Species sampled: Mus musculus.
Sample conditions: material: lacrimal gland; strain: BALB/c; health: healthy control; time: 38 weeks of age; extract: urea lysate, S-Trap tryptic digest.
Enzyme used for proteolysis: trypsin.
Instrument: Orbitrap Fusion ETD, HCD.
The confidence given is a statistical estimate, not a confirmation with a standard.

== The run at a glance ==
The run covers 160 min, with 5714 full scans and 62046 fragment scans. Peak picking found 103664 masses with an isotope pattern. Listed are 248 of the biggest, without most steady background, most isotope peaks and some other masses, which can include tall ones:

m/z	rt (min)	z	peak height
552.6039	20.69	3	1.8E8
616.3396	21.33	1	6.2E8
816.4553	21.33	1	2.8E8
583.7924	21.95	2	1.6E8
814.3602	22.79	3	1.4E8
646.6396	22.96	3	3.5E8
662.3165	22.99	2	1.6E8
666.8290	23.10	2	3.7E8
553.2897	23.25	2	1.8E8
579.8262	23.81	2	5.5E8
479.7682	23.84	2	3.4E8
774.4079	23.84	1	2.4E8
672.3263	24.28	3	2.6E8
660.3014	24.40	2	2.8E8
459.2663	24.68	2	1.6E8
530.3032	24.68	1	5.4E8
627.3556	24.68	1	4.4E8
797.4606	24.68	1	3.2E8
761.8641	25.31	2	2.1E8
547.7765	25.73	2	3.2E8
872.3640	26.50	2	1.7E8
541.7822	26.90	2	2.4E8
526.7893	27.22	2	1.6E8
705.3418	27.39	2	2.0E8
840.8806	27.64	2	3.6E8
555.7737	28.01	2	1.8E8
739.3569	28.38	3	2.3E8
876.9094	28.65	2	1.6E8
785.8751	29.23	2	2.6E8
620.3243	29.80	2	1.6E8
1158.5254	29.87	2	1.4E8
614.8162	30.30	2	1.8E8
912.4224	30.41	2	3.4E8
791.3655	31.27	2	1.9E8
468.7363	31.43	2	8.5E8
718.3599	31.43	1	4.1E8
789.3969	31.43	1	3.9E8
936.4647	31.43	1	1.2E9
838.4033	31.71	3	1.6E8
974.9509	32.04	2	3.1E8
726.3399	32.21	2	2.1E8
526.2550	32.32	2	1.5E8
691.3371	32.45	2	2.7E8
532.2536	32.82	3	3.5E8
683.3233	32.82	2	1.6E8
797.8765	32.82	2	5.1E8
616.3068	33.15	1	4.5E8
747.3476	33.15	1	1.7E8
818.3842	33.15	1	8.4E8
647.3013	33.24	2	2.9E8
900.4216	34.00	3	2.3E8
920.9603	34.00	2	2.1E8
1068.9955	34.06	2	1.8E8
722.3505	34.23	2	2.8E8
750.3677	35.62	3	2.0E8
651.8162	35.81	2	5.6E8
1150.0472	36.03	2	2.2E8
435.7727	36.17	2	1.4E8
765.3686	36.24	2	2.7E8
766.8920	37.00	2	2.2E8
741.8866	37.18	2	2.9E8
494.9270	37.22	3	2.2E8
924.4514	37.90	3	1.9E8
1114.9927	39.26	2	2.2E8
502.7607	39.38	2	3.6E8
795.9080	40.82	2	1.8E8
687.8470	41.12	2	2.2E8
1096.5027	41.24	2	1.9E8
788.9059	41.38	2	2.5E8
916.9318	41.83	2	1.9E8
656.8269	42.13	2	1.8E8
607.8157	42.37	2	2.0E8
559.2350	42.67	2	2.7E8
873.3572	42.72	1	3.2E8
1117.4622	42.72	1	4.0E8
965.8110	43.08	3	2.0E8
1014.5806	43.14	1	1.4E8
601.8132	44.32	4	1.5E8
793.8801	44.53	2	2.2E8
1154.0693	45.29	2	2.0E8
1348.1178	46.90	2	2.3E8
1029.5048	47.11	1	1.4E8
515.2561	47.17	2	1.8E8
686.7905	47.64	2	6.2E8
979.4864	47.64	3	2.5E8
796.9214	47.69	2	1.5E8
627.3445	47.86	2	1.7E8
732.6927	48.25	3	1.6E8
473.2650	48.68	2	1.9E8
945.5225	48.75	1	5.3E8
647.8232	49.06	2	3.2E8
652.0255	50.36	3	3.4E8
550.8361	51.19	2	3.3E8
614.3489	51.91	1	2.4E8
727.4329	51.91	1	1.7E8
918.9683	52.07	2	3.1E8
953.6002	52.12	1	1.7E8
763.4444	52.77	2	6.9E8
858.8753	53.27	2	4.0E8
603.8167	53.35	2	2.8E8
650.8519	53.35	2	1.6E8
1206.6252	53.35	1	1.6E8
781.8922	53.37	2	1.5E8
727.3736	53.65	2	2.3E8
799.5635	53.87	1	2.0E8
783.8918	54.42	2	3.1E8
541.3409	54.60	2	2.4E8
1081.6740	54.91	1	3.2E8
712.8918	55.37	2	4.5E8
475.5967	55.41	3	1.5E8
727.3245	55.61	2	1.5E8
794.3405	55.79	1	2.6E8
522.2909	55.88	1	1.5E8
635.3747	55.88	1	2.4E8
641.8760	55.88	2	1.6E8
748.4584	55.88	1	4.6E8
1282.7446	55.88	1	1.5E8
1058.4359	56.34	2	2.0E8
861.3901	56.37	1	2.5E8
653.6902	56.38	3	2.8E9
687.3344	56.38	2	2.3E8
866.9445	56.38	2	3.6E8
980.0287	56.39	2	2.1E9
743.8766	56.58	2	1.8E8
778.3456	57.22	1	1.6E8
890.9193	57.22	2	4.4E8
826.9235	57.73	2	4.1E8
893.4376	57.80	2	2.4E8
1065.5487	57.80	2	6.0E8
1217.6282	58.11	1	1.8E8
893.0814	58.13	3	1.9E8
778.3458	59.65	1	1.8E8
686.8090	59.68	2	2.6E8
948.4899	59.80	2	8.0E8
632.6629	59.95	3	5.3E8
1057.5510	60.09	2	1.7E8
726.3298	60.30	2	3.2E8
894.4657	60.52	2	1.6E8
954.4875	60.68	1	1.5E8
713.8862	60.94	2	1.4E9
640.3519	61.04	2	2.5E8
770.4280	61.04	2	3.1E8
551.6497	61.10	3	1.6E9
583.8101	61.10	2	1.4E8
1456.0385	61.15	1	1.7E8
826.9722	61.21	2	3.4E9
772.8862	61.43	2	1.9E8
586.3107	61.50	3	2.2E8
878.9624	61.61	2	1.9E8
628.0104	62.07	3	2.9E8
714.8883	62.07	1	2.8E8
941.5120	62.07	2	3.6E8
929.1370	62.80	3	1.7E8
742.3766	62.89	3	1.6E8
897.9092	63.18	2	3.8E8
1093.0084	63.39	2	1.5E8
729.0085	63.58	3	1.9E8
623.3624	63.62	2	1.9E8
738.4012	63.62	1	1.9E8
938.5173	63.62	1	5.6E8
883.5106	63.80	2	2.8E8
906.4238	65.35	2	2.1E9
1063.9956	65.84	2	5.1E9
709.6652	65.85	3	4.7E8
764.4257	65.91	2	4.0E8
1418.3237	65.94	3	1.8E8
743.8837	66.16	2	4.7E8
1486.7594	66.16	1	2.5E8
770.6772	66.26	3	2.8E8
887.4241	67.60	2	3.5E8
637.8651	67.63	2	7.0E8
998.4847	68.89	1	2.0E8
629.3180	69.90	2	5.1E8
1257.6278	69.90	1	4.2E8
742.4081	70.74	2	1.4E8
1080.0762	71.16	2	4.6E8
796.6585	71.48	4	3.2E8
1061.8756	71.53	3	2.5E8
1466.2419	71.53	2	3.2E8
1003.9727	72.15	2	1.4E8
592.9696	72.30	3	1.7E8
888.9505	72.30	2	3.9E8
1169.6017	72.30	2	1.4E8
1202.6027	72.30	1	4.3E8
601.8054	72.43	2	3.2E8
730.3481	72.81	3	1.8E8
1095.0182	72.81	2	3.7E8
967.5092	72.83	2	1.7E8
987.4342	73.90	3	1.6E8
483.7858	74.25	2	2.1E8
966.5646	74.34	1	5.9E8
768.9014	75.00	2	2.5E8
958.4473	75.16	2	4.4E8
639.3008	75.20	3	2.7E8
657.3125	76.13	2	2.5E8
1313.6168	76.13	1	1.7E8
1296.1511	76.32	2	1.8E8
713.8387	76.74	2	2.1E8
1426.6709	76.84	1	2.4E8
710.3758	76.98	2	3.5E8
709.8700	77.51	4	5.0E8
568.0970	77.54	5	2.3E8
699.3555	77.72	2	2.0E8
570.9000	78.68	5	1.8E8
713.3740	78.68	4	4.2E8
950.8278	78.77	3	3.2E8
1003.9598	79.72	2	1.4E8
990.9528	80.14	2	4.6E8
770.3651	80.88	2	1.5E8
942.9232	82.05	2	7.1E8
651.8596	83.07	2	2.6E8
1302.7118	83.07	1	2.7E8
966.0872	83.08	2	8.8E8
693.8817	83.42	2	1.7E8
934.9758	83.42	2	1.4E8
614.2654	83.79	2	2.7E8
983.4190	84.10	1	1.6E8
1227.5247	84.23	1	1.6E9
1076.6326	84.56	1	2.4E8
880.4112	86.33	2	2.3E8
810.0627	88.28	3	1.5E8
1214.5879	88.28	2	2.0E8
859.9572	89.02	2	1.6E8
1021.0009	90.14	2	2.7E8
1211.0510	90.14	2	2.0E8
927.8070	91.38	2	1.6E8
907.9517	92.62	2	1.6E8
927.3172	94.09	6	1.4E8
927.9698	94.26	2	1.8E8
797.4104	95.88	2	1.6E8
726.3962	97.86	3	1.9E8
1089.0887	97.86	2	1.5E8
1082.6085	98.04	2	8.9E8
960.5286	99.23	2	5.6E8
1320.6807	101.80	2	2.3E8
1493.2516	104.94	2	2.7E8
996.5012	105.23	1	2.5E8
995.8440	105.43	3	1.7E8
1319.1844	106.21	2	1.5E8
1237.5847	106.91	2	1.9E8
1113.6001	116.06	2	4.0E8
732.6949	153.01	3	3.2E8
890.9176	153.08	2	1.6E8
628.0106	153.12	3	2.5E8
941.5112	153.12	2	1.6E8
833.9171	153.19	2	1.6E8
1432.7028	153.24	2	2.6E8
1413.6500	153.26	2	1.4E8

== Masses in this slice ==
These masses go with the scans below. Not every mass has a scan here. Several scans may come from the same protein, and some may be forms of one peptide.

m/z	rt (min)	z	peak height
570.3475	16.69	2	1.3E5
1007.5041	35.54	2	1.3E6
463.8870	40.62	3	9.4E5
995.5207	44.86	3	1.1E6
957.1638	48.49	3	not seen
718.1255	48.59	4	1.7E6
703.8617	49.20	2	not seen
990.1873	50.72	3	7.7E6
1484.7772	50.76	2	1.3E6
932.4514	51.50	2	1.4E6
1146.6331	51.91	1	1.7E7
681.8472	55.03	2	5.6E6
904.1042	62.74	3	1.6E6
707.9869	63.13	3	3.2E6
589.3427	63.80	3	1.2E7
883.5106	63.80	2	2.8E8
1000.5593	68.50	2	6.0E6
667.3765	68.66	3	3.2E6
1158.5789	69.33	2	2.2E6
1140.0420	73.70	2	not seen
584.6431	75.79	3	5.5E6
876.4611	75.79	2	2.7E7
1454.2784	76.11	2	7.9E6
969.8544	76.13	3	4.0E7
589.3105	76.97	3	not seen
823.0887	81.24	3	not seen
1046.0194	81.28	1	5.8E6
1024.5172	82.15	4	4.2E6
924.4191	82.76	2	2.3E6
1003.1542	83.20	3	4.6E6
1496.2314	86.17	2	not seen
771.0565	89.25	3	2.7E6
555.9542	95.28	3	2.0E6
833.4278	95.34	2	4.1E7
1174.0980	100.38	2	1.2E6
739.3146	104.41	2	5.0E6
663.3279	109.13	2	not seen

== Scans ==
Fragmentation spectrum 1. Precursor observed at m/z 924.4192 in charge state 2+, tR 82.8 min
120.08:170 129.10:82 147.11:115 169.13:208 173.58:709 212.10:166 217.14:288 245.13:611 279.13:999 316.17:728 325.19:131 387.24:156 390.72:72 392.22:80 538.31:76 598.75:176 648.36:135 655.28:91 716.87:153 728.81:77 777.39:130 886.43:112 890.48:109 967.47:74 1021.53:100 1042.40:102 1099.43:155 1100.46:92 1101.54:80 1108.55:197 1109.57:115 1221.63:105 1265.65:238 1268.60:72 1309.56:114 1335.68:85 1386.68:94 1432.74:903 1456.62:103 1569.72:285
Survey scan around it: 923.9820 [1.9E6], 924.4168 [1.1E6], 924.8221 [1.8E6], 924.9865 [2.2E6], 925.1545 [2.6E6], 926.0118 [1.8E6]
Peak annotations:
  279.13 y2
  392.22 y3
  1042.40 b10
  1099.43 b11
  598.75 b12++
  1309.56 b13
  655.28 b13++
  1456.62 b14
  728.81 b14++
  1569.72 b15
  120.08 imm. F
Peptide call: KGEPGPPDC(mmts)DGPLFLPY
Posterior probability: 0.90
Other contenders: none in contention

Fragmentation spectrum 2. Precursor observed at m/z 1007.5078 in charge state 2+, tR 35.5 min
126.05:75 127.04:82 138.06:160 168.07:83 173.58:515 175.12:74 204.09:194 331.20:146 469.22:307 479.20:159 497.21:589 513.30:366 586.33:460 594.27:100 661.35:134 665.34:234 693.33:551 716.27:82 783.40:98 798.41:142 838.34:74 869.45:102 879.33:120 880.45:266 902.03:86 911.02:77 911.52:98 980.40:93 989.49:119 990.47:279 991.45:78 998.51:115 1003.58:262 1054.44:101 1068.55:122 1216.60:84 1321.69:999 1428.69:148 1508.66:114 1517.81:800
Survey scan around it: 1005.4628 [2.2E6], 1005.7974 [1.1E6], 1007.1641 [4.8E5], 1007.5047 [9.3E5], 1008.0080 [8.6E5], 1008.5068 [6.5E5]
Peak annotations:
  175.12 y1
  586.33 y6
  798.41 y8
  869.45 y9
  1068.55 y11
  1321.69 y14
  661.35 y14++
  1517.81 y16
  497.21 b6
  594.27 b7
  693.33 b8
  1216.60 b14
  1428.69 b16
  479.20 b6-H2O
  469.22 a6
  665.34 a8
  998.51 prec-H2O++
Peptide call: GSGTGHPVPGVAQAPDSPAGVR
Posterior probability: 0.90
Other contenders: none in contention

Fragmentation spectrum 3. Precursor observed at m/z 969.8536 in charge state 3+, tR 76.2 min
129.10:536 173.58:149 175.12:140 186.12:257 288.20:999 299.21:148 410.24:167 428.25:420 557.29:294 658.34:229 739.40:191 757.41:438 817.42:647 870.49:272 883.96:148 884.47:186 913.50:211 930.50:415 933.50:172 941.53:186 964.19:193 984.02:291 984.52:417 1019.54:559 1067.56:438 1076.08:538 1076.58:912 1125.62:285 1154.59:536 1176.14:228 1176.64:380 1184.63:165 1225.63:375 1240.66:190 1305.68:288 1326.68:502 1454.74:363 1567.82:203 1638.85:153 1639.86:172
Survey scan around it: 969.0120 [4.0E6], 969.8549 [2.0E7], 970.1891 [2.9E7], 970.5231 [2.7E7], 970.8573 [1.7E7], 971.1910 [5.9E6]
Peak annotations:
  175.12 y1
  288.20 y2
  817.42 y7
  930.50 y8
  1067.56 y9
  1154.59 y10
  1225.63 y11
  1326.68 y12
  1454.74 y13
  1567.82 y14
  1638.85 y15
  883.96 y16++
  933.50 y17++
  984.02 y18++
  1019.54 y19++
  1076.08 y20++
  1125.62 y21++
  1176.14 y22++
  1240.66 y23++
  299.21 b3
  428.25 b4
  557.29 b5
  658.34 b6
  757.41 b7
  870.49 b8
  941.53 b9
  410.24 b4-H2O
  739.40 b7-H2O
  964.19 prec-NH3+++
  186.12 int. GK
  884.47 y16++ isotope
  984.52 y18++ isotope
  1076.58 y20++ isotope
  1176.64 y22++ isotope
  1639.86 y15 isotope
Peptide call: LGKEETVLATVQALQTASHLSQQADLR
Posterior probability: 0.99
Other contenders: none in contention

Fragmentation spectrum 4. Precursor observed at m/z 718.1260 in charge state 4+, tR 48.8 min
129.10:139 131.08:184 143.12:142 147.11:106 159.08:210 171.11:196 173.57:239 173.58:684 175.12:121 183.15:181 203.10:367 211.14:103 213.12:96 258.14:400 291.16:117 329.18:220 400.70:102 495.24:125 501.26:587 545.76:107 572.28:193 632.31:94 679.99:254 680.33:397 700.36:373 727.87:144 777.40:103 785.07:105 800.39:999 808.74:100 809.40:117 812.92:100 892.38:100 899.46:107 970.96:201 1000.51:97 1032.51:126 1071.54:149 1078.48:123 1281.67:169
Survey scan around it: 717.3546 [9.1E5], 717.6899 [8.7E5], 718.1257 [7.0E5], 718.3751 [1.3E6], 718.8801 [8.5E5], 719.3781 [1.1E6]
Peak annotations:
  147.11 y1
  501.26 y4
  632.31 y5
  800.39 y7
  400.70 y7++
  899.46 y8
  1000.51 y9
  1071.54 y10
  1281.67 y12
  159.08 b2
  258.14 b3
  329.18 b4
  129.10 y1-H2O
  131.08 a2
  143.12 int. AV-CO
  171.11 int. AV
  183.15 int. PI-CO
  211.14 int. PI
Peptide call: SAVAVAPTSVHSSVGHTPIATVPAMPQEK
Posterior probability: 0.90
Other contenders: none in contention

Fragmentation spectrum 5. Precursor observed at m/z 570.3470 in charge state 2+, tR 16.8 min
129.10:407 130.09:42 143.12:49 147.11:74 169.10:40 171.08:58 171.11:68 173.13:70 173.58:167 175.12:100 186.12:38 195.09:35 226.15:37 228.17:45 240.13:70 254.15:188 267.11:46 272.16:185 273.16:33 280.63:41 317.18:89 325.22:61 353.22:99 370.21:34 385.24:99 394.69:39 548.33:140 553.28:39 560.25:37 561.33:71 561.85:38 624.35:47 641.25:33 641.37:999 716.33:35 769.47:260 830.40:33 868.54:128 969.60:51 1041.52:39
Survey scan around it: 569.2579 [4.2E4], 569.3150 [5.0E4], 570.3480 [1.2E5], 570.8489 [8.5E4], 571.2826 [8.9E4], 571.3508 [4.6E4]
Peak annotations:
  175.12 y1
  641.37 y6
  769.47 y7
  385.24 y7++
  969.60 y9
  171.11 b2
  272.16 b3
  868.54 b9
  624.35 y6-NH3
  254.15 b3-H2O
  353.22 b4-H2O
  143.12 a2
  561.85 prec-NH3++
  226.15 int. KP
  228.17 int. VK
  325.22 int. VKP
  370.21 int. KPSG
Peptide call: GLTVKPSGKPR
Posterior probability: 0.99
Other contenders: none in contention

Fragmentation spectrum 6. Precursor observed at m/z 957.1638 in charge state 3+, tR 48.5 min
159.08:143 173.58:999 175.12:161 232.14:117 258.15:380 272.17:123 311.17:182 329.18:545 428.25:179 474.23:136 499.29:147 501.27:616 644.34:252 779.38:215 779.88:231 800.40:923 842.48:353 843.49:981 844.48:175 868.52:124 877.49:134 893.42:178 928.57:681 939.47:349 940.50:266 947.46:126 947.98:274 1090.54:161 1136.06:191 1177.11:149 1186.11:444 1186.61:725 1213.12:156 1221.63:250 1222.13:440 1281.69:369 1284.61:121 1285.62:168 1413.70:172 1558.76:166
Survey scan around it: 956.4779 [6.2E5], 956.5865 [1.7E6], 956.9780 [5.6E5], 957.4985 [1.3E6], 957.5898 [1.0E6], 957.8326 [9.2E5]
The same neutral mass as scan 4, at another charge and at about the same time. The peaks in common include scan 4's b2, b3, b4, y4, y7 and y12.
Peak annotations:
  501.27 y4
  800.40 y7
  1281.69 y12
  1186.11 y23++
  1221.63 y24++
  159.08 b2
  258.15 b3
  329.18 b4
  428.25 b5
  499.29 b6
  1177.11 y23-H2O++
  1213.12 y24-NH3++
  311.17 b4-H2O
  1186.61 y23++ isotope
  1222.13 y24++ isotope
Peptide call: SAVAVAPTSVHSSVGHTPIATVPAMPQEK
Posterior probability: 0.90
Other contenders: none in contention

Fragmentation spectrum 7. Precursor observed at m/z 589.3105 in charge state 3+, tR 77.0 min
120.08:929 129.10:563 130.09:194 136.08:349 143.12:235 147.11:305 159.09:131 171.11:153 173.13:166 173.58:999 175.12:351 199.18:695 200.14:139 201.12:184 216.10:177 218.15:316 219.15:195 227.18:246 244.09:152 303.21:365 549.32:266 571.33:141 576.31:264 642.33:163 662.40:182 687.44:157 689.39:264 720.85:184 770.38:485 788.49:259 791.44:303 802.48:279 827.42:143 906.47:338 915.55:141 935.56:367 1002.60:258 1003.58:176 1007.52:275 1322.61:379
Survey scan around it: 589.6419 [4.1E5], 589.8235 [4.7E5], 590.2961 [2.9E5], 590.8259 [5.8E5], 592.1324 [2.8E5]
Peak annotations:
  147.11 y1
  218.15 y2
  720.85 y12++
  770.38 y13++
  227.18 b2
  129.10 y1-H2O
  130.09 y1-NH3
  200.14 y2-H2O
  201.12 y2-NH3
  199.18 a2
  136.08 imm. Y
Peptide call: LIVNLMRPLAYC(mmts)DAK
Posterior probability: 0.90
Other contenders: none in contention

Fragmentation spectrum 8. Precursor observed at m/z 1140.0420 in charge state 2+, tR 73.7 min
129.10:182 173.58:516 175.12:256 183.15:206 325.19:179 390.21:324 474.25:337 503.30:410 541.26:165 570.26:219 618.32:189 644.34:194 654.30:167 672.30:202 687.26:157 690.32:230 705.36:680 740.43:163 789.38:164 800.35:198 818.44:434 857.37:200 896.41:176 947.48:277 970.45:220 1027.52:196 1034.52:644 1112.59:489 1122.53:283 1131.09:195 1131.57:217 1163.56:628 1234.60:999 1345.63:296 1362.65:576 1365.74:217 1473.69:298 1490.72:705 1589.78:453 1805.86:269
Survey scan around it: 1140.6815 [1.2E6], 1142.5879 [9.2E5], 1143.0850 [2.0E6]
Peak annotations:
  175.12 y1
  390.21 y3
  503.30 y4
  618.32 y5
  705.36 y6
  818.44 y7
  947.48 y8
  1034.52 y9
  1163.56 y10
  1234.60 y11
  1362.65 y12
  1490.72 y13
  1589.78 y14
  1805.86 y16
  690.32 b7
  789.38 b8
  1345.63 y12-NH3
  1473.69 y13-NH3
  672.30 b7-H2O
Peptide call: VAMTASEVQQAESEISDIQSR
Posterior probability: 0.99
Other contenders: none in contention

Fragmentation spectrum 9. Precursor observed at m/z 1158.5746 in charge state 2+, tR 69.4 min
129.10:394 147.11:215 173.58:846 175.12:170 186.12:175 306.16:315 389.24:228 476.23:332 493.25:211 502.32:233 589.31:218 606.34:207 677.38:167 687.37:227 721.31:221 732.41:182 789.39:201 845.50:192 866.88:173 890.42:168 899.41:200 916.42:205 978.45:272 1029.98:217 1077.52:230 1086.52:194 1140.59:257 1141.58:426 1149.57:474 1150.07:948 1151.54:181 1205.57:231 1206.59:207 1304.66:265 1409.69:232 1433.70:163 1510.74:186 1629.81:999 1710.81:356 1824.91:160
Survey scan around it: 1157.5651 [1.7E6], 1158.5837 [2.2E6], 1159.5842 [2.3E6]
Peak annotations:
  147.11 y1
  389.24 y3
  502.32 y4
  732.41 y6
  845.50 y7
  1409.69 y13
  1510.74 y14
  1710.81 y16
  493.25 b4
  606.34 b5
  677.38 b6
  129.10 y1-H2O
  476.23 b4-NH3
  589.31 b5-NH3
  789.39 b7-NH3
  899.41 b17-NH3++
  1149.57 prec-H2O++
  1150.07 prec-NH3++
Peptide call: QVQHLAETGSSMSDLTELLEK
Posterior probability: 0.99
Other contenders: none in contention

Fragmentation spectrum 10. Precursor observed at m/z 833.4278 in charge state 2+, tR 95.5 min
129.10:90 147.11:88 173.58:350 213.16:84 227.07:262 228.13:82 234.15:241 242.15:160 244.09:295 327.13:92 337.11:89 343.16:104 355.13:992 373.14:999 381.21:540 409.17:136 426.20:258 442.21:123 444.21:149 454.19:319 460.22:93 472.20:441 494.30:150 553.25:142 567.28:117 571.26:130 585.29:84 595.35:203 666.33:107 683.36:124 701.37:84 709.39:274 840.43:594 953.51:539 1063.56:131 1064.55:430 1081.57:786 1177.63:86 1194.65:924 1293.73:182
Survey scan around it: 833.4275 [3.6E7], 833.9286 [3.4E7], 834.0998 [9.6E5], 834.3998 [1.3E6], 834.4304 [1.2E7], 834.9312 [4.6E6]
Peak annotations:
  147.11 y1
  234.15 y2
  381.21 y3
  494.30 y4
  595.35 y5
  709.39 y6
  840.43 y7
  953.51 y8
  1081.57 y9
  1194.65 y10
  1293.73 y11
  373.14 b3
  472.20 b4
  585.29 b5
  129.10 y1-H2O
  1063.56 y9-H2O
  1064.55 y9-NH3
  1177.63 y10-NH3
  227.07 b2-H2O
  355.13 b3-H2O
  454.19 b4-H2O
  567.28 b5-H2O
  444.21 a4
  213.16 int. VI
  228.13 int. QV
  242.15 int. IQ
  244.09 int. DQ
  343.16 int. DQV
  460.22 int. LMNT
Peptide call: EDQVIQLMNTIFSK
Posterior probability: 0.99
Other contenders: none in contention

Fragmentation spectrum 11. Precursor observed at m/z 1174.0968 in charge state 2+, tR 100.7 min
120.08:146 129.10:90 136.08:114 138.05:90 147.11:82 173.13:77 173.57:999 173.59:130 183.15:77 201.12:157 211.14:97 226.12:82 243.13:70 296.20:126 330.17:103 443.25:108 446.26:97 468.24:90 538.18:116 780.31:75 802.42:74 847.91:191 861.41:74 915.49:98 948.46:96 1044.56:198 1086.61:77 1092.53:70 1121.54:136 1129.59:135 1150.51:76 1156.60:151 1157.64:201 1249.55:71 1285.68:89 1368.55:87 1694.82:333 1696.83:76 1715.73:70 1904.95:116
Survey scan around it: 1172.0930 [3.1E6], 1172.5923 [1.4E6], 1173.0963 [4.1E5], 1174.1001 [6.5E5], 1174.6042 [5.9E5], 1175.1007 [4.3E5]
Peak annotations:
  147.11 y1
  446.26 y4
  802.42 y8
  1044.56 y10
  1157.64 y11
  1285.68 y12
  1694.82 y15
  847.91 y15++
  1904.95 y17
  201.12 b2
  443.25 b4
  129.10 y1-H2O
  296.20 b3-H2O
  173.13 a2
  330.17 int. SLE
  538.18 int. PC(mmts)YQ
  780.31 int. PC(mmts)YQLE
  136.08 imm. Y
Peptide call: LSLEPLPC(mmts)YQLELDAAVAEVK
Posterior probability: 0.90
Other contenders: none in contention

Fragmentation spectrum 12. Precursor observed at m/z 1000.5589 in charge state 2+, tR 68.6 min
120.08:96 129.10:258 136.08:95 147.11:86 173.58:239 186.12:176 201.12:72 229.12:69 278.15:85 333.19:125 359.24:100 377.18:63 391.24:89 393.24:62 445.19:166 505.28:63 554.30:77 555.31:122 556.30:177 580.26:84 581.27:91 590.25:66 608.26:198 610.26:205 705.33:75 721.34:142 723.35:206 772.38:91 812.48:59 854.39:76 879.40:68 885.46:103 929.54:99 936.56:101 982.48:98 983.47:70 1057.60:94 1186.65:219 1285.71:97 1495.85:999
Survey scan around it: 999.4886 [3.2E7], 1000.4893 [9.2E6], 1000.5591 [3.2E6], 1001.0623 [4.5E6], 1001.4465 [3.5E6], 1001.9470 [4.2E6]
Peak annotations:
  359.24 y3
  929.54 y9
  1057.60 y10
  1186.65 y11
  1285.71 y12
  1495.85 y14
  812.48 y15++
  377.18 b4
  505.28 b5
  333.19 int. FGK
  120.08 imm. F
Peptide call: TAFGKPLVEQGTILADIAR
Posterior probability: 0.90
Other contenders: none in contention

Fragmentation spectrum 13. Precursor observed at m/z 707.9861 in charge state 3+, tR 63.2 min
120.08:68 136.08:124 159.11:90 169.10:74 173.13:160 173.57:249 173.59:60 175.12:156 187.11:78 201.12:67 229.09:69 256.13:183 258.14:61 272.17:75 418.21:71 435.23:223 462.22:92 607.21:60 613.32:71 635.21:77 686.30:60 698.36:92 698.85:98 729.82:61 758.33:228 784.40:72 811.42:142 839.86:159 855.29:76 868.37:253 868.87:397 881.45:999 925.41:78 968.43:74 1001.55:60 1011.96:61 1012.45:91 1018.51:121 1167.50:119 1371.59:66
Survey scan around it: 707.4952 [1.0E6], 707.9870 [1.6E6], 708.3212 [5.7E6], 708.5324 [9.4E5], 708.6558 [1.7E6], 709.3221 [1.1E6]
Peak annotations:
  175.12 y1
  435.23 y3
  784.40 y6
  881.45 y7
  1018.51 y8
  1167.50 y9
  1371.59 y11
  686.30 y11++
  729.82 y12++
  758.33 y13++
  839.86 y14++
  868.37 y15++
  968.43 y17++
  187.11 b2
  418.21 y3-NH3
  169.10 b2-H2O
  256.13 b3-H2O
  159.11 a2
  173.13 int. SL-CO
  201.12 int. SL
  258.14 int. SLG
  120.08 imm. F
  136.08 imm. Y
  868.87 y15++ isotope
Peptide call: VSSLGYGSGFC(mmts)HPSYVPYR
Posterior probability: 0.99
Other contenders: none in contention

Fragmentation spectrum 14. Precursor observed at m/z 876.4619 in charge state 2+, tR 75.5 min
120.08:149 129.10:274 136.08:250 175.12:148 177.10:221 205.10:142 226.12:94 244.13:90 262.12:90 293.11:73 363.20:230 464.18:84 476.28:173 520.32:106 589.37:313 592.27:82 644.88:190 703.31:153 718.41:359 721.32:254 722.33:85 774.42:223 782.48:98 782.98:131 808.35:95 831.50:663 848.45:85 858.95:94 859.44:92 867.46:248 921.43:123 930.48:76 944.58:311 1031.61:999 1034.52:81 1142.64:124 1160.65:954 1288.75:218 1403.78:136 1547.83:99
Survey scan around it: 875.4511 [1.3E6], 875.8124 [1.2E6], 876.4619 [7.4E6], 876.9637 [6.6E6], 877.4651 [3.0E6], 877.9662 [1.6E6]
Peak annotations:
  175.12 y1
  363.20 y3
  476.28 y4
  589.37 y5
  718.41 y6
  831.50 y7
  944.58 y8
  1031.61 y9
  1160.65 y10
  1288.75 y11
  644.88 y11++
  1403.78 y12
  1547.83 y14
  774.42 y14++
  205.10 b2
  262.12 b3
  464.18 b5
  592.27 b6
  721.32 b7
  808.35 b8
  921.43 b9
  1034.52 b10
  1142.64 y10-H2O
  703.31 b7-H2O
  177.10 a2
  867.46 prec-H2O++
  244.13 int. DK
  120.08 imm. F
Peptide call: GFGSDKESILELITSR
Posterior probability: 0.99
Other contenders: none in contention

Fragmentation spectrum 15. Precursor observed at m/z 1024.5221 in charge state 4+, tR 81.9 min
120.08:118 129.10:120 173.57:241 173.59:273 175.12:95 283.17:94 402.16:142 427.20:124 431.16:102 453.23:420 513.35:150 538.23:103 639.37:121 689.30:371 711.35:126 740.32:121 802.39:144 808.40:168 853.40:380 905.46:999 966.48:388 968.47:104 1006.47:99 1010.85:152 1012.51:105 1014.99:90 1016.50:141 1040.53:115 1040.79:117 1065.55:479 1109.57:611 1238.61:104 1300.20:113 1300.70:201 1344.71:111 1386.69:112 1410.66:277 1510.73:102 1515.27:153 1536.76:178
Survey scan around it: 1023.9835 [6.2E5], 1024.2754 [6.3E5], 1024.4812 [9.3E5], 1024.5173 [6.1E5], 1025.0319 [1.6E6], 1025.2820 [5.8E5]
Peak annotations:
  175.12 y1
  711.35 y7
  808.40 y8
  905.46 y9
  453.23 y9++
  1300.20 y25++
  1515.27 y29++
  740.32 b6
  853.40 b7
  427.20 b7++
  966.48 b8
  1065.55 b9
  431.16 int. PMDS
  120.08 imm. F
  1300.70 y25++ isotope
Peptide call: HQQQSMLLVPMDSPGITVIRPLSVFGLEDPPGGHGEVR picked at isotope +1
Posterior probability: 0.25
Other contenders: HQQQSMLLVPMDSPGITVIR(cit)PLSVFGLEDPPGGHGEVR 0.10

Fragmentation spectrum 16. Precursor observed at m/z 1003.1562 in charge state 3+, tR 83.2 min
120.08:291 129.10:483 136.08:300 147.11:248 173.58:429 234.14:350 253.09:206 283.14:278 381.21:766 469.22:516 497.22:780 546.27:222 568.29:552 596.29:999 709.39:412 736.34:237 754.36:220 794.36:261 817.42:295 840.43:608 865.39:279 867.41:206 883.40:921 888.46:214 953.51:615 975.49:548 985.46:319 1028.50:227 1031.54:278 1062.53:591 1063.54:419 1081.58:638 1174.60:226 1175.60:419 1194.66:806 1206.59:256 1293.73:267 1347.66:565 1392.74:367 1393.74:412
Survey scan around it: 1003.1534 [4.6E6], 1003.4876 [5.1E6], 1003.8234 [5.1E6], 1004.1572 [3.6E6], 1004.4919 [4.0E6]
Against scan 10, the neutral mass is about 1341.61 Da heavier. The peaks in common include scan 10's y2, y3, y6, y7, y8, y9, y10 and y11.
Peak annotations:
  147.11 y1
  234.14 y2
  381.21 y3
  709.39 y6
  840.43 y7
  953.51 y8
  1081.58 y9
  1194.66 y10
  1293.73 y11
  1206.59 y21++
  497.22 b4
  596.29 b5
  754.36 b7
  883.40 b8
  736.34 b13++
  129.10 y1-H2O
  888.46 y15-H2O++
  1174.60 y21-CH4SO++
  865.39 b8-H2O
  469.22 a4
  568.29 a5
  253.09 int. DH
  120.08 imm. F
Peptide call: LMDHVGTEPSM(ox)KEDQVIQLMNTIFSK
Posterior probability: 0.99
Other contenders: none in contention

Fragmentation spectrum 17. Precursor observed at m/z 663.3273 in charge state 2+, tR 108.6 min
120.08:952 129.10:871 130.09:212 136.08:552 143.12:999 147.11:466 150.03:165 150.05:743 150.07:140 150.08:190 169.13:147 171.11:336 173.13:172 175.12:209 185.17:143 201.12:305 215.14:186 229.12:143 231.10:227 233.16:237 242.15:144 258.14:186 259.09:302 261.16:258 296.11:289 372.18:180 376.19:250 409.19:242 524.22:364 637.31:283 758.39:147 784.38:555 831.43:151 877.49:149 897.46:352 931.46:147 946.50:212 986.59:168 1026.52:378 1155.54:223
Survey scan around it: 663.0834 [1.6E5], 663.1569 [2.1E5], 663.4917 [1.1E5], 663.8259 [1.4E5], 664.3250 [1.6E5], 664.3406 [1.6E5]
Peak annotations:
  147.11 y1
  296.11 y2
  409.19 y3
  524.22 y4
  637.31 y5
  784.38 y6
  897.46 y7
  1026.52 y8
  1155.54 y9
  171.11 b2
  129.10 y1-H2O
  130.09 y1-NH3
  143.12 a2
  201.12 int. LD-CO
  229.12 int. LD
  231.10 int. EE-CO
  259.09 int. EE
  261.16 int. LF
  376.19 int. FLD
  120.08 imm. F
Peptide call: GIEELFLDLC(mmts)K
Posterior probability: 0.99
Other contenders: none in contention

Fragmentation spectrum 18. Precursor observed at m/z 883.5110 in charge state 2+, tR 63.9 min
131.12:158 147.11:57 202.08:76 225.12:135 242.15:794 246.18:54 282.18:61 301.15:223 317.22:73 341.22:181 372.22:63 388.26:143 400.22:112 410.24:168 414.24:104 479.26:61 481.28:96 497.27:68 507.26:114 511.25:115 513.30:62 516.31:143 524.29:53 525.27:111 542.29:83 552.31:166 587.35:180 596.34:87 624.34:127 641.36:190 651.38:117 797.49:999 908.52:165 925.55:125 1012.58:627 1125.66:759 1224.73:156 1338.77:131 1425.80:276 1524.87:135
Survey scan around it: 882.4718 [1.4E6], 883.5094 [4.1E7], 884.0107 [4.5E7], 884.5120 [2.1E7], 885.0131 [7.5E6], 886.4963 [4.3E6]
Peak annotations:
  147.11 y1
  246.18 y2
  317.22 y3
  388.26 y4
  516.31 y5
  587.35 y6
  797.49 y8
  925.55 y9
  1012.58 y10
  1125.66 y11
  1224.73 y12
  1338.77 y13
  1425.80 y14
  1524.87 y15
  242.15 b2
  341.22 b3
  542.29 b5
  641.36 b6
  908.52 y9-NH3
  225.12 b2-NH3
  410.24 b4-H2O
  524.29 b5-H2O
  525.27 b5-NH3
  624.34 b6-NH3
  202.08 int. SN
  282.18 int. PLA
  301.15 int. VSN
  400.22 int. VSNV
  414.24 int. SNVL
  481.28 int. PLAQA
  552.31 int. PLAQAA
Peptide call: LQVSNVLSQPLAQAAVK
Posterior probability: 0.99
Other contenders: none in contention

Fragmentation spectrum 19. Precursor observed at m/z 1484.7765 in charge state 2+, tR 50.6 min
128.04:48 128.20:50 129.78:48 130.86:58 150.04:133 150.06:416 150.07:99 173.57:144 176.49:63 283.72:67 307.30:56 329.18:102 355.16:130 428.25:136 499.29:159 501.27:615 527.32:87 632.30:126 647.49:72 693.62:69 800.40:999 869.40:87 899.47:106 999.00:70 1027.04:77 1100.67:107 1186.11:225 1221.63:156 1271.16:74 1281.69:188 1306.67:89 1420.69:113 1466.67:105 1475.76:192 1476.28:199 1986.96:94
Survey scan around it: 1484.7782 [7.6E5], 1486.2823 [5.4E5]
Relative to scan 4, the neutral mass is about 99.06 Da heavier. Recurring here: that scan's y4, y5, y7, y8 and y12. Moved by the same mass: scan 4's b4 to 428.25 (b5 here).
Peak annotations:
  501.27 y4
  632.30 y5
  800.40 y7
  899.47 y8
  1281.69 y12
  1186.11 y23++
  1221.63 y24++
  1271.16 y25++
  1306.67 y26++
  428.25 b5
  527.32 b6
  1475.76 prec-H2O++
  1476.28 prec-NH3++
  329.18 int. SAVA
Peptide call: VSAVAVAPTSVHSSVGHTPIATVPAMPQEK
Posterior probability: 0.90
Other contenders: none in contention

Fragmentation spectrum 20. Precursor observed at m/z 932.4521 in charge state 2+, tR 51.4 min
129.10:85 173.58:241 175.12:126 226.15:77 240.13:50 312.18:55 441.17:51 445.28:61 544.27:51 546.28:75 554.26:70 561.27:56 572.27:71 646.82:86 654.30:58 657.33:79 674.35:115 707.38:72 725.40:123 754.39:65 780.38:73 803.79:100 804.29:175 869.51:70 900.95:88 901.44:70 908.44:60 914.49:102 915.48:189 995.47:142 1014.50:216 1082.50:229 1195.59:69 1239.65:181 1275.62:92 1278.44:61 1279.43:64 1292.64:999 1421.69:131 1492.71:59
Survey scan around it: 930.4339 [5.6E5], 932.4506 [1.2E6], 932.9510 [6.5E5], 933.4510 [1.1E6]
Peak annotations:
  175.12 y1
  312.18 y2
  546.28 y4
  780.38 y6
  908.44 y7
  995.47 y8
  1082.50 y9
  1195.59 y10
  1292.64 y11
  646.82 y11++
  1421.69 y12
  1492.71 y13
  572.27 b7
  1275.62 y11-NH3
  554.26 b7-H2O
Peptide call: LGGGSAEPLSSQSFSFHR
Posterior probability: 0.99
Other contenders: none in contention

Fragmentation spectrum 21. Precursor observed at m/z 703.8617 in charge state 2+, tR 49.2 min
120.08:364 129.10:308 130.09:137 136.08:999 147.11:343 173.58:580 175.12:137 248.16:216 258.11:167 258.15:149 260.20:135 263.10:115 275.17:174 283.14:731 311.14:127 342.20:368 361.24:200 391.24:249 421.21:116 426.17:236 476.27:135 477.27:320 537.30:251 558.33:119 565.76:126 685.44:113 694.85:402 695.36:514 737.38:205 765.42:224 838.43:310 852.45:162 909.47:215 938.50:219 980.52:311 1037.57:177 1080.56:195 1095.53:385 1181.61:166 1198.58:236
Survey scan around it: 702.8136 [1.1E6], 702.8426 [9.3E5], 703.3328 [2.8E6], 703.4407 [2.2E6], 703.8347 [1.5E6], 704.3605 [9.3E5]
Peak annotations:
  175.12 y1
  765.42 y6
  852.45 y7
  1080.56 y9
  1181.61 y10
  694.85 prec-H2O++
  695.36 prec-NH3++
  136.08 imm. Y
Peptide call: QPTPMSTVLYNR
Posterior probability: 0.70
Other contenders: QKDFNQAVDTLK 0.10

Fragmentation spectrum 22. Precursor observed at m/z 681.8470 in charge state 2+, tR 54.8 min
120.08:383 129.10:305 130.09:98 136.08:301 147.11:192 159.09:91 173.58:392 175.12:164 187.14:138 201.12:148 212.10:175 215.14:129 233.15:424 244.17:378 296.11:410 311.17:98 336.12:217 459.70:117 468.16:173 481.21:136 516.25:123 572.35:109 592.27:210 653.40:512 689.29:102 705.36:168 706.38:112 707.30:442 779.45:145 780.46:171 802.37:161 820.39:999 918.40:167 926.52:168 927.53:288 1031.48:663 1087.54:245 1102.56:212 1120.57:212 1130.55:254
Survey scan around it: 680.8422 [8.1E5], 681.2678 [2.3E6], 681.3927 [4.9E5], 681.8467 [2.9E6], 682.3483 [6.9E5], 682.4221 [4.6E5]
Peak annotations:
  233.15 y2
  592.27 b5
  705.36 b6
  820.39 b7
  1031.48 b9
  516.25 b9++
  1130.55 b10
  215.14 y2-H2O
  802.37 b7-H2O
  1102.56 a10
  311.17 int. PNV
  481.21 int. HDLD
  707.30 int. PEHDLD
Peptide call: IPEHDLDPNVTI
Posterior probability: 0.90
Other contenders: none in contention

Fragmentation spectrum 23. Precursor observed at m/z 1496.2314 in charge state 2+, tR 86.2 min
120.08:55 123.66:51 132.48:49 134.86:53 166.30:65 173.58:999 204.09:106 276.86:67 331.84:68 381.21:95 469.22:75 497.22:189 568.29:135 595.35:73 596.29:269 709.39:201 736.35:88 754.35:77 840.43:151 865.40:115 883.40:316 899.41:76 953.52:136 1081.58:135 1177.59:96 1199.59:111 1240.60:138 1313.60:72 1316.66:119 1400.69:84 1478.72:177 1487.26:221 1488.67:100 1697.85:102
Relative to scan 16, the neutral mass is about 16.00 Da lighter. Shared peaks include that scan's b5, b7, b8, y3, y6, y7, y8 and y9.
Peak annotations:
  381.21 y3
  595.35 y5
  709.39 y6
  840.43 y7
  953.52 y8
  1081.58 y9
  1316.66 y23++
  497.22 b4
  596.29 b5
  754.35 b7
  883.40 b8
  899.41 b16++
  736.35 b7-H2O
  865.40 b8-H2O
  1240.60 b22-H2O++
  469.22 a4
  568.29 a5
  120.08 imm. F
Peptide call: LMDHVGTEPSMKEDQVIQLMNTIFSK
Posterior probability: 0.90
Other contenders: none in contention

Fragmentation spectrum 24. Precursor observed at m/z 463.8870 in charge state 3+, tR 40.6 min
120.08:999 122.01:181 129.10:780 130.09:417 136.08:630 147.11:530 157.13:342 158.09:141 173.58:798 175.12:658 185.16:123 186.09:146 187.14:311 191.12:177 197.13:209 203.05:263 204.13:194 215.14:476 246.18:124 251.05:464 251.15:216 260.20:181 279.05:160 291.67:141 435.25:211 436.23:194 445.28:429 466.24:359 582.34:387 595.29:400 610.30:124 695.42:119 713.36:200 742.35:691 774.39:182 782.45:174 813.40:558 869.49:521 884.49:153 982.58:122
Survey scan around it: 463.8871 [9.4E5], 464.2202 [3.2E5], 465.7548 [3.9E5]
Peak annotations:
  147.11 y1
  260.20 y2
  445.28 y4
  582.34 y5
  291.67 y5++
  695.42 y6
  782.45 y7
  869.49 y8
  435.25 y8++
  982.58 y9
  279.05 b2
  129.10 y1-H2O
  130.09 y1-NH3
  122.01 a1
  251.05 a2
  436.23 int. LHGQ
Peptide call: C(mmts)EELSSLHGQLK
Posterior probability: 0.99
Other contenders: none in contention

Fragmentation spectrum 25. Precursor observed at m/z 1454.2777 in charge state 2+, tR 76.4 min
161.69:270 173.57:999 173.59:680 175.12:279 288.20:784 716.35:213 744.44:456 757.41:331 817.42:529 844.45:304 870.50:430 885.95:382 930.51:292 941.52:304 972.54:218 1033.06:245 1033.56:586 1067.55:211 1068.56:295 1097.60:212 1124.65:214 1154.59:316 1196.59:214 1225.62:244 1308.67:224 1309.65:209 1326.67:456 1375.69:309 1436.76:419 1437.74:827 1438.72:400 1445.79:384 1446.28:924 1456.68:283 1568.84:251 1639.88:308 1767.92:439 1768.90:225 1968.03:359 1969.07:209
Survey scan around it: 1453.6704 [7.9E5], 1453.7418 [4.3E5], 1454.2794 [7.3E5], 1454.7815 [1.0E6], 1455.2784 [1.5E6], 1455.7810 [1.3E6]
The same neutral mass as scan 3, at another charge and at about the same time. Recurring here: that scan's y1, y2, y7, y8, y9, y10, y11 and y12.
Peak annotations:
  175.12 y1
  288.20 y2
  817.42 y7
  930.51 y8
  1067.55 y9
  1154.59 y10
  1225.62 y11
  1326.67 y12
  757.41 b7
  870.50 b8
  941.52 b9
  1308.67 y12-H2O
  1309.65 y12-NH3
  1445.79 prec-NH3++
Peptide call: LGKEETVLATVQALQTASHLSQQADLR
Posterior probability: 0.90
Other contenders: none in contention

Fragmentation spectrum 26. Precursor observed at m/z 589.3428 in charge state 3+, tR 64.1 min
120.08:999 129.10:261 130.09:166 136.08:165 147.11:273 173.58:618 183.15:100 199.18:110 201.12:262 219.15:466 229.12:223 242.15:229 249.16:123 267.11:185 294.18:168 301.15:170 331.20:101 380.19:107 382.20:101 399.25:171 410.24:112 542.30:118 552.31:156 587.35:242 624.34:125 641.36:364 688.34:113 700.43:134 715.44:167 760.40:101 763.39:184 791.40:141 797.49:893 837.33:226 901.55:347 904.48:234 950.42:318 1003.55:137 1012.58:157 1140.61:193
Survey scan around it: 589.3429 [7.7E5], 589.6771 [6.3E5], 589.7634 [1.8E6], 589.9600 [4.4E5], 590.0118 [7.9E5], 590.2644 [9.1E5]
Same neutral mass as scan 18, in a different charge state and at about the same time. Shared peaks include that scan's b2, b5, b6, y1, y6, y8 and y10.
Peak annotations:
  147.11 y1
  587.35 y6
  294.18 y6++
  700.43 y7
  797.49 y8
  399.25 y8++
  1012.58 y10
  242.15 b2
  542.30 b5
  641.36 b6
  129.10 y1-H2O
  130.09 y1-NH3
  410.24 b4-H2O
  624.34 b6-NH3
  301.15 int. VSN
  552.31 int. PLAQAA
Peptide call: LQVSNVLSQPLAQAAVK
Posterior probability: 0.99
Other contenders: none in contention

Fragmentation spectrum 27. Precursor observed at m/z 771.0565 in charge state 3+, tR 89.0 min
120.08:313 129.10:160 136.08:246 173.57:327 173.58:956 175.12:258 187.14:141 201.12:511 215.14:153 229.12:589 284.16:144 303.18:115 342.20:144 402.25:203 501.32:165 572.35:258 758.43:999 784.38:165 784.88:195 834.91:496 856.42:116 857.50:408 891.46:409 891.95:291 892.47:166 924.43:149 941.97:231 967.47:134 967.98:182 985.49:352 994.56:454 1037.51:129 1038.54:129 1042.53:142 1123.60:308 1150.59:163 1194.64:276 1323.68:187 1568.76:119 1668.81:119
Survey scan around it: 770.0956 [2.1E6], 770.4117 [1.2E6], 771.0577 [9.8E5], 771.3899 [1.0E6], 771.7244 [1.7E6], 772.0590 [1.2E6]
Peak annotations:
  175.12 y1
  303.18 y2
  402.25 y3
  501.32 y4
  572.35 y5
  758.43 y6
  857.50 y7
  994.56 y8
  1123.60 y9
  1194.64 y10
  1323.68 y11
  784.38 y13++
  1668.81 y14
  834.91 y14++
  941.97 y16++
  985.49 y17++
  229.12 b2
  342.20 b3
  201.12 a2
  187.14 int. TL-CO
  215.14 int. TL
  784.88 y13++ isotope
Peptide call: LDLSTLTDEEAEHVWAVVQR
Posterior probability: 0.99
Other contenders: none in contention

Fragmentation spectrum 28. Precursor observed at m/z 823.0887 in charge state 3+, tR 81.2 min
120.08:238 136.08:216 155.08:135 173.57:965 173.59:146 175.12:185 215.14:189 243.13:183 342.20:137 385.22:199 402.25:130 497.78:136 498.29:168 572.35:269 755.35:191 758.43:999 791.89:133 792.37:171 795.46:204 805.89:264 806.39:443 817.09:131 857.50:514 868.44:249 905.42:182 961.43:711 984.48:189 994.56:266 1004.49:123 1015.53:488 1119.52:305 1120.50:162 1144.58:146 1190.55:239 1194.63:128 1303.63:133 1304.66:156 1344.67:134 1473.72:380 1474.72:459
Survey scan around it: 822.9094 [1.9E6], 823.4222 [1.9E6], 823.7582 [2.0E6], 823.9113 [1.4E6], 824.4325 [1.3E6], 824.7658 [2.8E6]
Against scan 27, this peptide measures about 156.10 Da heavier. Recurring here: scan 27's y1, y3, y5, y6, y7, y8 and y10. Shifted by that mass: scan 27's b2 to 385.22 (b3 here).
Peak annotations:
  175.12 y1
  402.25 y3
  572.35 y5
  758.43 y6
  857.50 y7
  994.56 y8
  497.78 y8++
  1194.63 y10
  385.22 b3
  1015.53 b9
  1144.58 b10
  1344.67 b12
  1473.72 b13
  805.89 b14++
  817.09 prec-H2O+++
  215.14 int. TL
  342.20 int. LDL
  498.29 y8++ isotope
  806.39 b14++ isotope
  1474.72 b13 isotope
Peptide call: RLDLSTLTDEEAEHVWAVVQR
Posterior probability: 0.99
Other contenders: none in contention

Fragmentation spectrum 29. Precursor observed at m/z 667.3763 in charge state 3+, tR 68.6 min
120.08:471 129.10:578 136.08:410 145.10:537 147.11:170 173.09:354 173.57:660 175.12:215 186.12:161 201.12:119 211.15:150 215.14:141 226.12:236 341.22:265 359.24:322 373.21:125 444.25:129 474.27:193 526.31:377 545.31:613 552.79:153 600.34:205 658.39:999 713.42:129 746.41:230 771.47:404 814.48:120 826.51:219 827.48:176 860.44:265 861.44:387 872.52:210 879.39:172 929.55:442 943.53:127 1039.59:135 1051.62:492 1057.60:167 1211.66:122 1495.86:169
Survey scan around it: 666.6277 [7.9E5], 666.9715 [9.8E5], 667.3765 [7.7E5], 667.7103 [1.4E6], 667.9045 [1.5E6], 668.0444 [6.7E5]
The same neutral mass as scan 12, in a different charge state and at about the same time. Recurring here: scan 12's y3, y9, y10 and y14.
Peak annotations:
  175.12 y1
  359.24 y3
  474.27 y4
  545.31 y5
  658.39 y6
  771.47 y7
  872.52 y8
  929.55 y9
  1057.60 y10
  1495.86 y14
  173.09 b2
  814.48 b8
  943.53 b9
  1039.59 y10-H2O
  145.10 a2
  186.12 int. GK
  211.15 int. PL
  215.14 int. TI
  120.08 imm. F
Peptide call: TAFGKPLVEQGTILADIAR
Posterior probability: 0.99
Other contenders: none in contention

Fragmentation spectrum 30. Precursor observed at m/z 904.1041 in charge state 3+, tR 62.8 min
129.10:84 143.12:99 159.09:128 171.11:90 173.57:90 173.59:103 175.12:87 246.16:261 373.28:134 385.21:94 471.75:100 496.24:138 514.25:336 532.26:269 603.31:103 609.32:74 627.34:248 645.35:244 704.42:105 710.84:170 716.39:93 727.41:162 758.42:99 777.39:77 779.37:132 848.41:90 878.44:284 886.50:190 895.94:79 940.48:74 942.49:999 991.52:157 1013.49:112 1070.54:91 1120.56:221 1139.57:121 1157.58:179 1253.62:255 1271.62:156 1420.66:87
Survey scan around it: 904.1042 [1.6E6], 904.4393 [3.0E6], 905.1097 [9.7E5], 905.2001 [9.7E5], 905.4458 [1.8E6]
Peak annotations:
  175.12 y1
  246.16 y2
  603.31 y5
  716.39 y6
  942.49 y8
  471.75 y8++
  1070.54 y9
  1157.58 y10
  1271.62 y11
  171.11 b2
  727.41 b7
  1139.57 b11
  1253.62 b12
  143.12 a2
  159.09 imm. W
Peptide call: AVTELGRPDAENWNSQPEILEDAR
Posterior probability: 0.99
Other contenders: none in contention

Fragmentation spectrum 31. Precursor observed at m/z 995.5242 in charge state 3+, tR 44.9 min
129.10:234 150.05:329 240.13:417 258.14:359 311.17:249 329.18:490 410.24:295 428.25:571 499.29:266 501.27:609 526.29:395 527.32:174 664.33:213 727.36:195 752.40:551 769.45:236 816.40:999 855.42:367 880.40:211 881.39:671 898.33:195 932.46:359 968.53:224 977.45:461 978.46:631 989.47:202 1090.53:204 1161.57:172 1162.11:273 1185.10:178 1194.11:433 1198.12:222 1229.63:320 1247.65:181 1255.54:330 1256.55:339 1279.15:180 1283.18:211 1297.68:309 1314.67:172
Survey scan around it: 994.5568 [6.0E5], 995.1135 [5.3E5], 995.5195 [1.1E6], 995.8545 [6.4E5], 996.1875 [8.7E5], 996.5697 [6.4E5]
Against scan 19, this peptide measures about 16.01 Da heavier. Shared peaks include scan 19's b5, b6 and y4. Shifted by that mass, divided by the ion's charge: scan 19's y7 to 816.40, y12 to 1297.68, y23++ to 1194.11, y24++ to 1229.63, y25++ to 1279.15.
Peak annotations:
  501.27 y4
  816.40 y7
  1297.68 y12
  1194.11 y23++
  1229.63 y24++
  1279.15 y25++
  1314.67 y26++
  258.14 b3
  428.25 b5
  527.32 b6
  129.10 y1-H2O
  752.40 y7-CH4SO
  1162.11 y23-CH4SO++
  1185.10 y23-H2O++
  240.13 b3-H2O
  410.24 b5-H2O
  329.18 int. SAVA
Peptide call: VSAVAVAPTSVHSSVGHTPIATVPAM(ox)PQEK
Posterior probability: 0.90
Other contenders: none in contention

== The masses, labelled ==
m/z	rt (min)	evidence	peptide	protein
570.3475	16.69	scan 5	GLTVKPSGKPR	Mlph
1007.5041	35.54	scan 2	GSGTGHPVPGVAQAPDSPAGVR	Sntb1
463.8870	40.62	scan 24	C(mmts)EELSSLHGQLK	Rrbp1
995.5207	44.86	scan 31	VSAVAVAPTSVHSSVGHTPIATVPAM(ox)PQEK	Rrbp1
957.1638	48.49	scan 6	SAVAVAPTSVHSSVGHTPIATVPAMPQEK	Rrbp1
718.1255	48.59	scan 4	SAVAVAPTSVHSSVGHTPIATVPAMPQEK	Rrbp1
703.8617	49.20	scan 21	QPTPMSTVLYNR (uncertain)	Nudcd1, if the peptide is right
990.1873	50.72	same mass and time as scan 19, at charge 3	VSAVAVAPTSVHSSVGHTPIATVPAMPQEK	Rrbp1
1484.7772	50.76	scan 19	VSAVAVAPTSVHSSVGHTPIATVPAMPQEK	Rrbp1
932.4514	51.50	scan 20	LGGGSAEPLSSQSFSFHR	Sntb1
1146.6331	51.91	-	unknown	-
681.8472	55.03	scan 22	IPEHDLDPNVTI	Rrbp1
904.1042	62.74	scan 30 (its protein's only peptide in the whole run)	AVTELGRPDAENWNSQPEILEDAR	H-2 class II histocompatibility antigen, E-D beta chain (P01915) (rests on one peptide)
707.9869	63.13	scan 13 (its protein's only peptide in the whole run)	VSSLGYGSGFC(mmts)HPSYVPYR	Krtap13-1 (or a close relative), a contaminant (rests on one peptide)
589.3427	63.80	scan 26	LQVSNVLSQPLAQAAVK	Rpn2
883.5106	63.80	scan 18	LQVSNVLSQPLAQAAVK	Rpn2
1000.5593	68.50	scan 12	TAFGKPLVEQGTILADIAR	Acad10
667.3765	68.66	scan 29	TAFGKPLVEQGTILADIAR	Acad10
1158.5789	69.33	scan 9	QVQHLAETGSSMSDLTELLEK	Skic3
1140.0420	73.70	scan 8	VAMTASEVQQAESEISDIQSR	a variant or close relative of Mlph
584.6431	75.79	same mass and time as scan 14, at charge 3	GFGSDKESILELITSR	Anxa6
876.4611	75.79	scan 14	GFGSDKESILELITSR	Anxa6
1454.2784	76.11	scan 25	LGKEETVLATVQALQTASHLSQQADLR	Rpn2
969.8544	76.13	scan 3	LGKEETVLATVQALQTASHLSQQADLR	Rpn2
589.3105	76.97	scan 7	LIVNLMRPLAYC(mmts)DAK	Anxa6
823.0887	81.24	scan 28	RLDLSTLTDEEAEHVWAVVQR	Mlph
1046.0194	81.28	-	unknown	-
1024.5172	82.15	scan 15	HQQQSMLLVPMDSPGITVIRPLSVFGLEDPPGGHGEVR picked at isotope +1 (only a guess)	Acad10, if the peptide is right
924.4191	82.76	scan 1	KGEPGPPDC(mmts)DGPLFLPY	Rrbp1
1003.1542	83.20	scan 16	LMDHVGTEPSM(ox)KEDQVIQLMNTIFSK	Rpn2
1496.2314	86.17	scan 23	LMDHVGTEPSMKEDQVIQLMNTIFSK	Rpn2
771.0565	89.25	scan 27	LDLSTLTDEEAEHVWAVVQR	Mlph
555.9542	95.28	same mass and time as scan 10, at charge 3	EDQVIQLMNTIFSK	Rpn2
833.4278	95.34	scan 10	EDQVIQLMNTIFSK	Rpn2
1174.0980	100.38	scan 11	LSLEPLPC(mmts)YQLELDAAVAEVK	Nudcd1
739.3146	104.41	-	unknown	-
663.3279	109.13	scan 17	GIEELFLDLC(mmts)K	Rab21

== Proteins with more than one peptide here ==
- Scans 1, 4, 6, 19, 22, 24 and 31: 5 peptides of Ribosome-binding protein 1 (Rrbp1, Q99PL5). These scans cover residues 83-94, 102-131, 837-853 and 1136-1147 of its 1605 residues.
- Scans 2 and 20: 2 peptides of Beta-1-syntrophin (Sntb1, Q99L88). These scans cover residues 70-91 and 221-238 of its 537 residues.
- Scans 3, 10, 16, 18, 23, 25 and 26: 4 peptides of Dolichyl-diphosphooligosaccharide--protein glycosyltransferase subunit 2 (Rpn2, Q9DBG6). These scans cover residues 152-178, 218-243 and 290-306 of its 631 residues.
- Scans 5, 8, 27 and 28: 4 peptides of Melanophilin (Mlph, Q91V27) or of its close relatives.
- Scans 7 and 14: 2 peptides of Annexin A6 (Anxa6, P14824). These scans cover residues 35-50 and 85-99 of its 673 residues.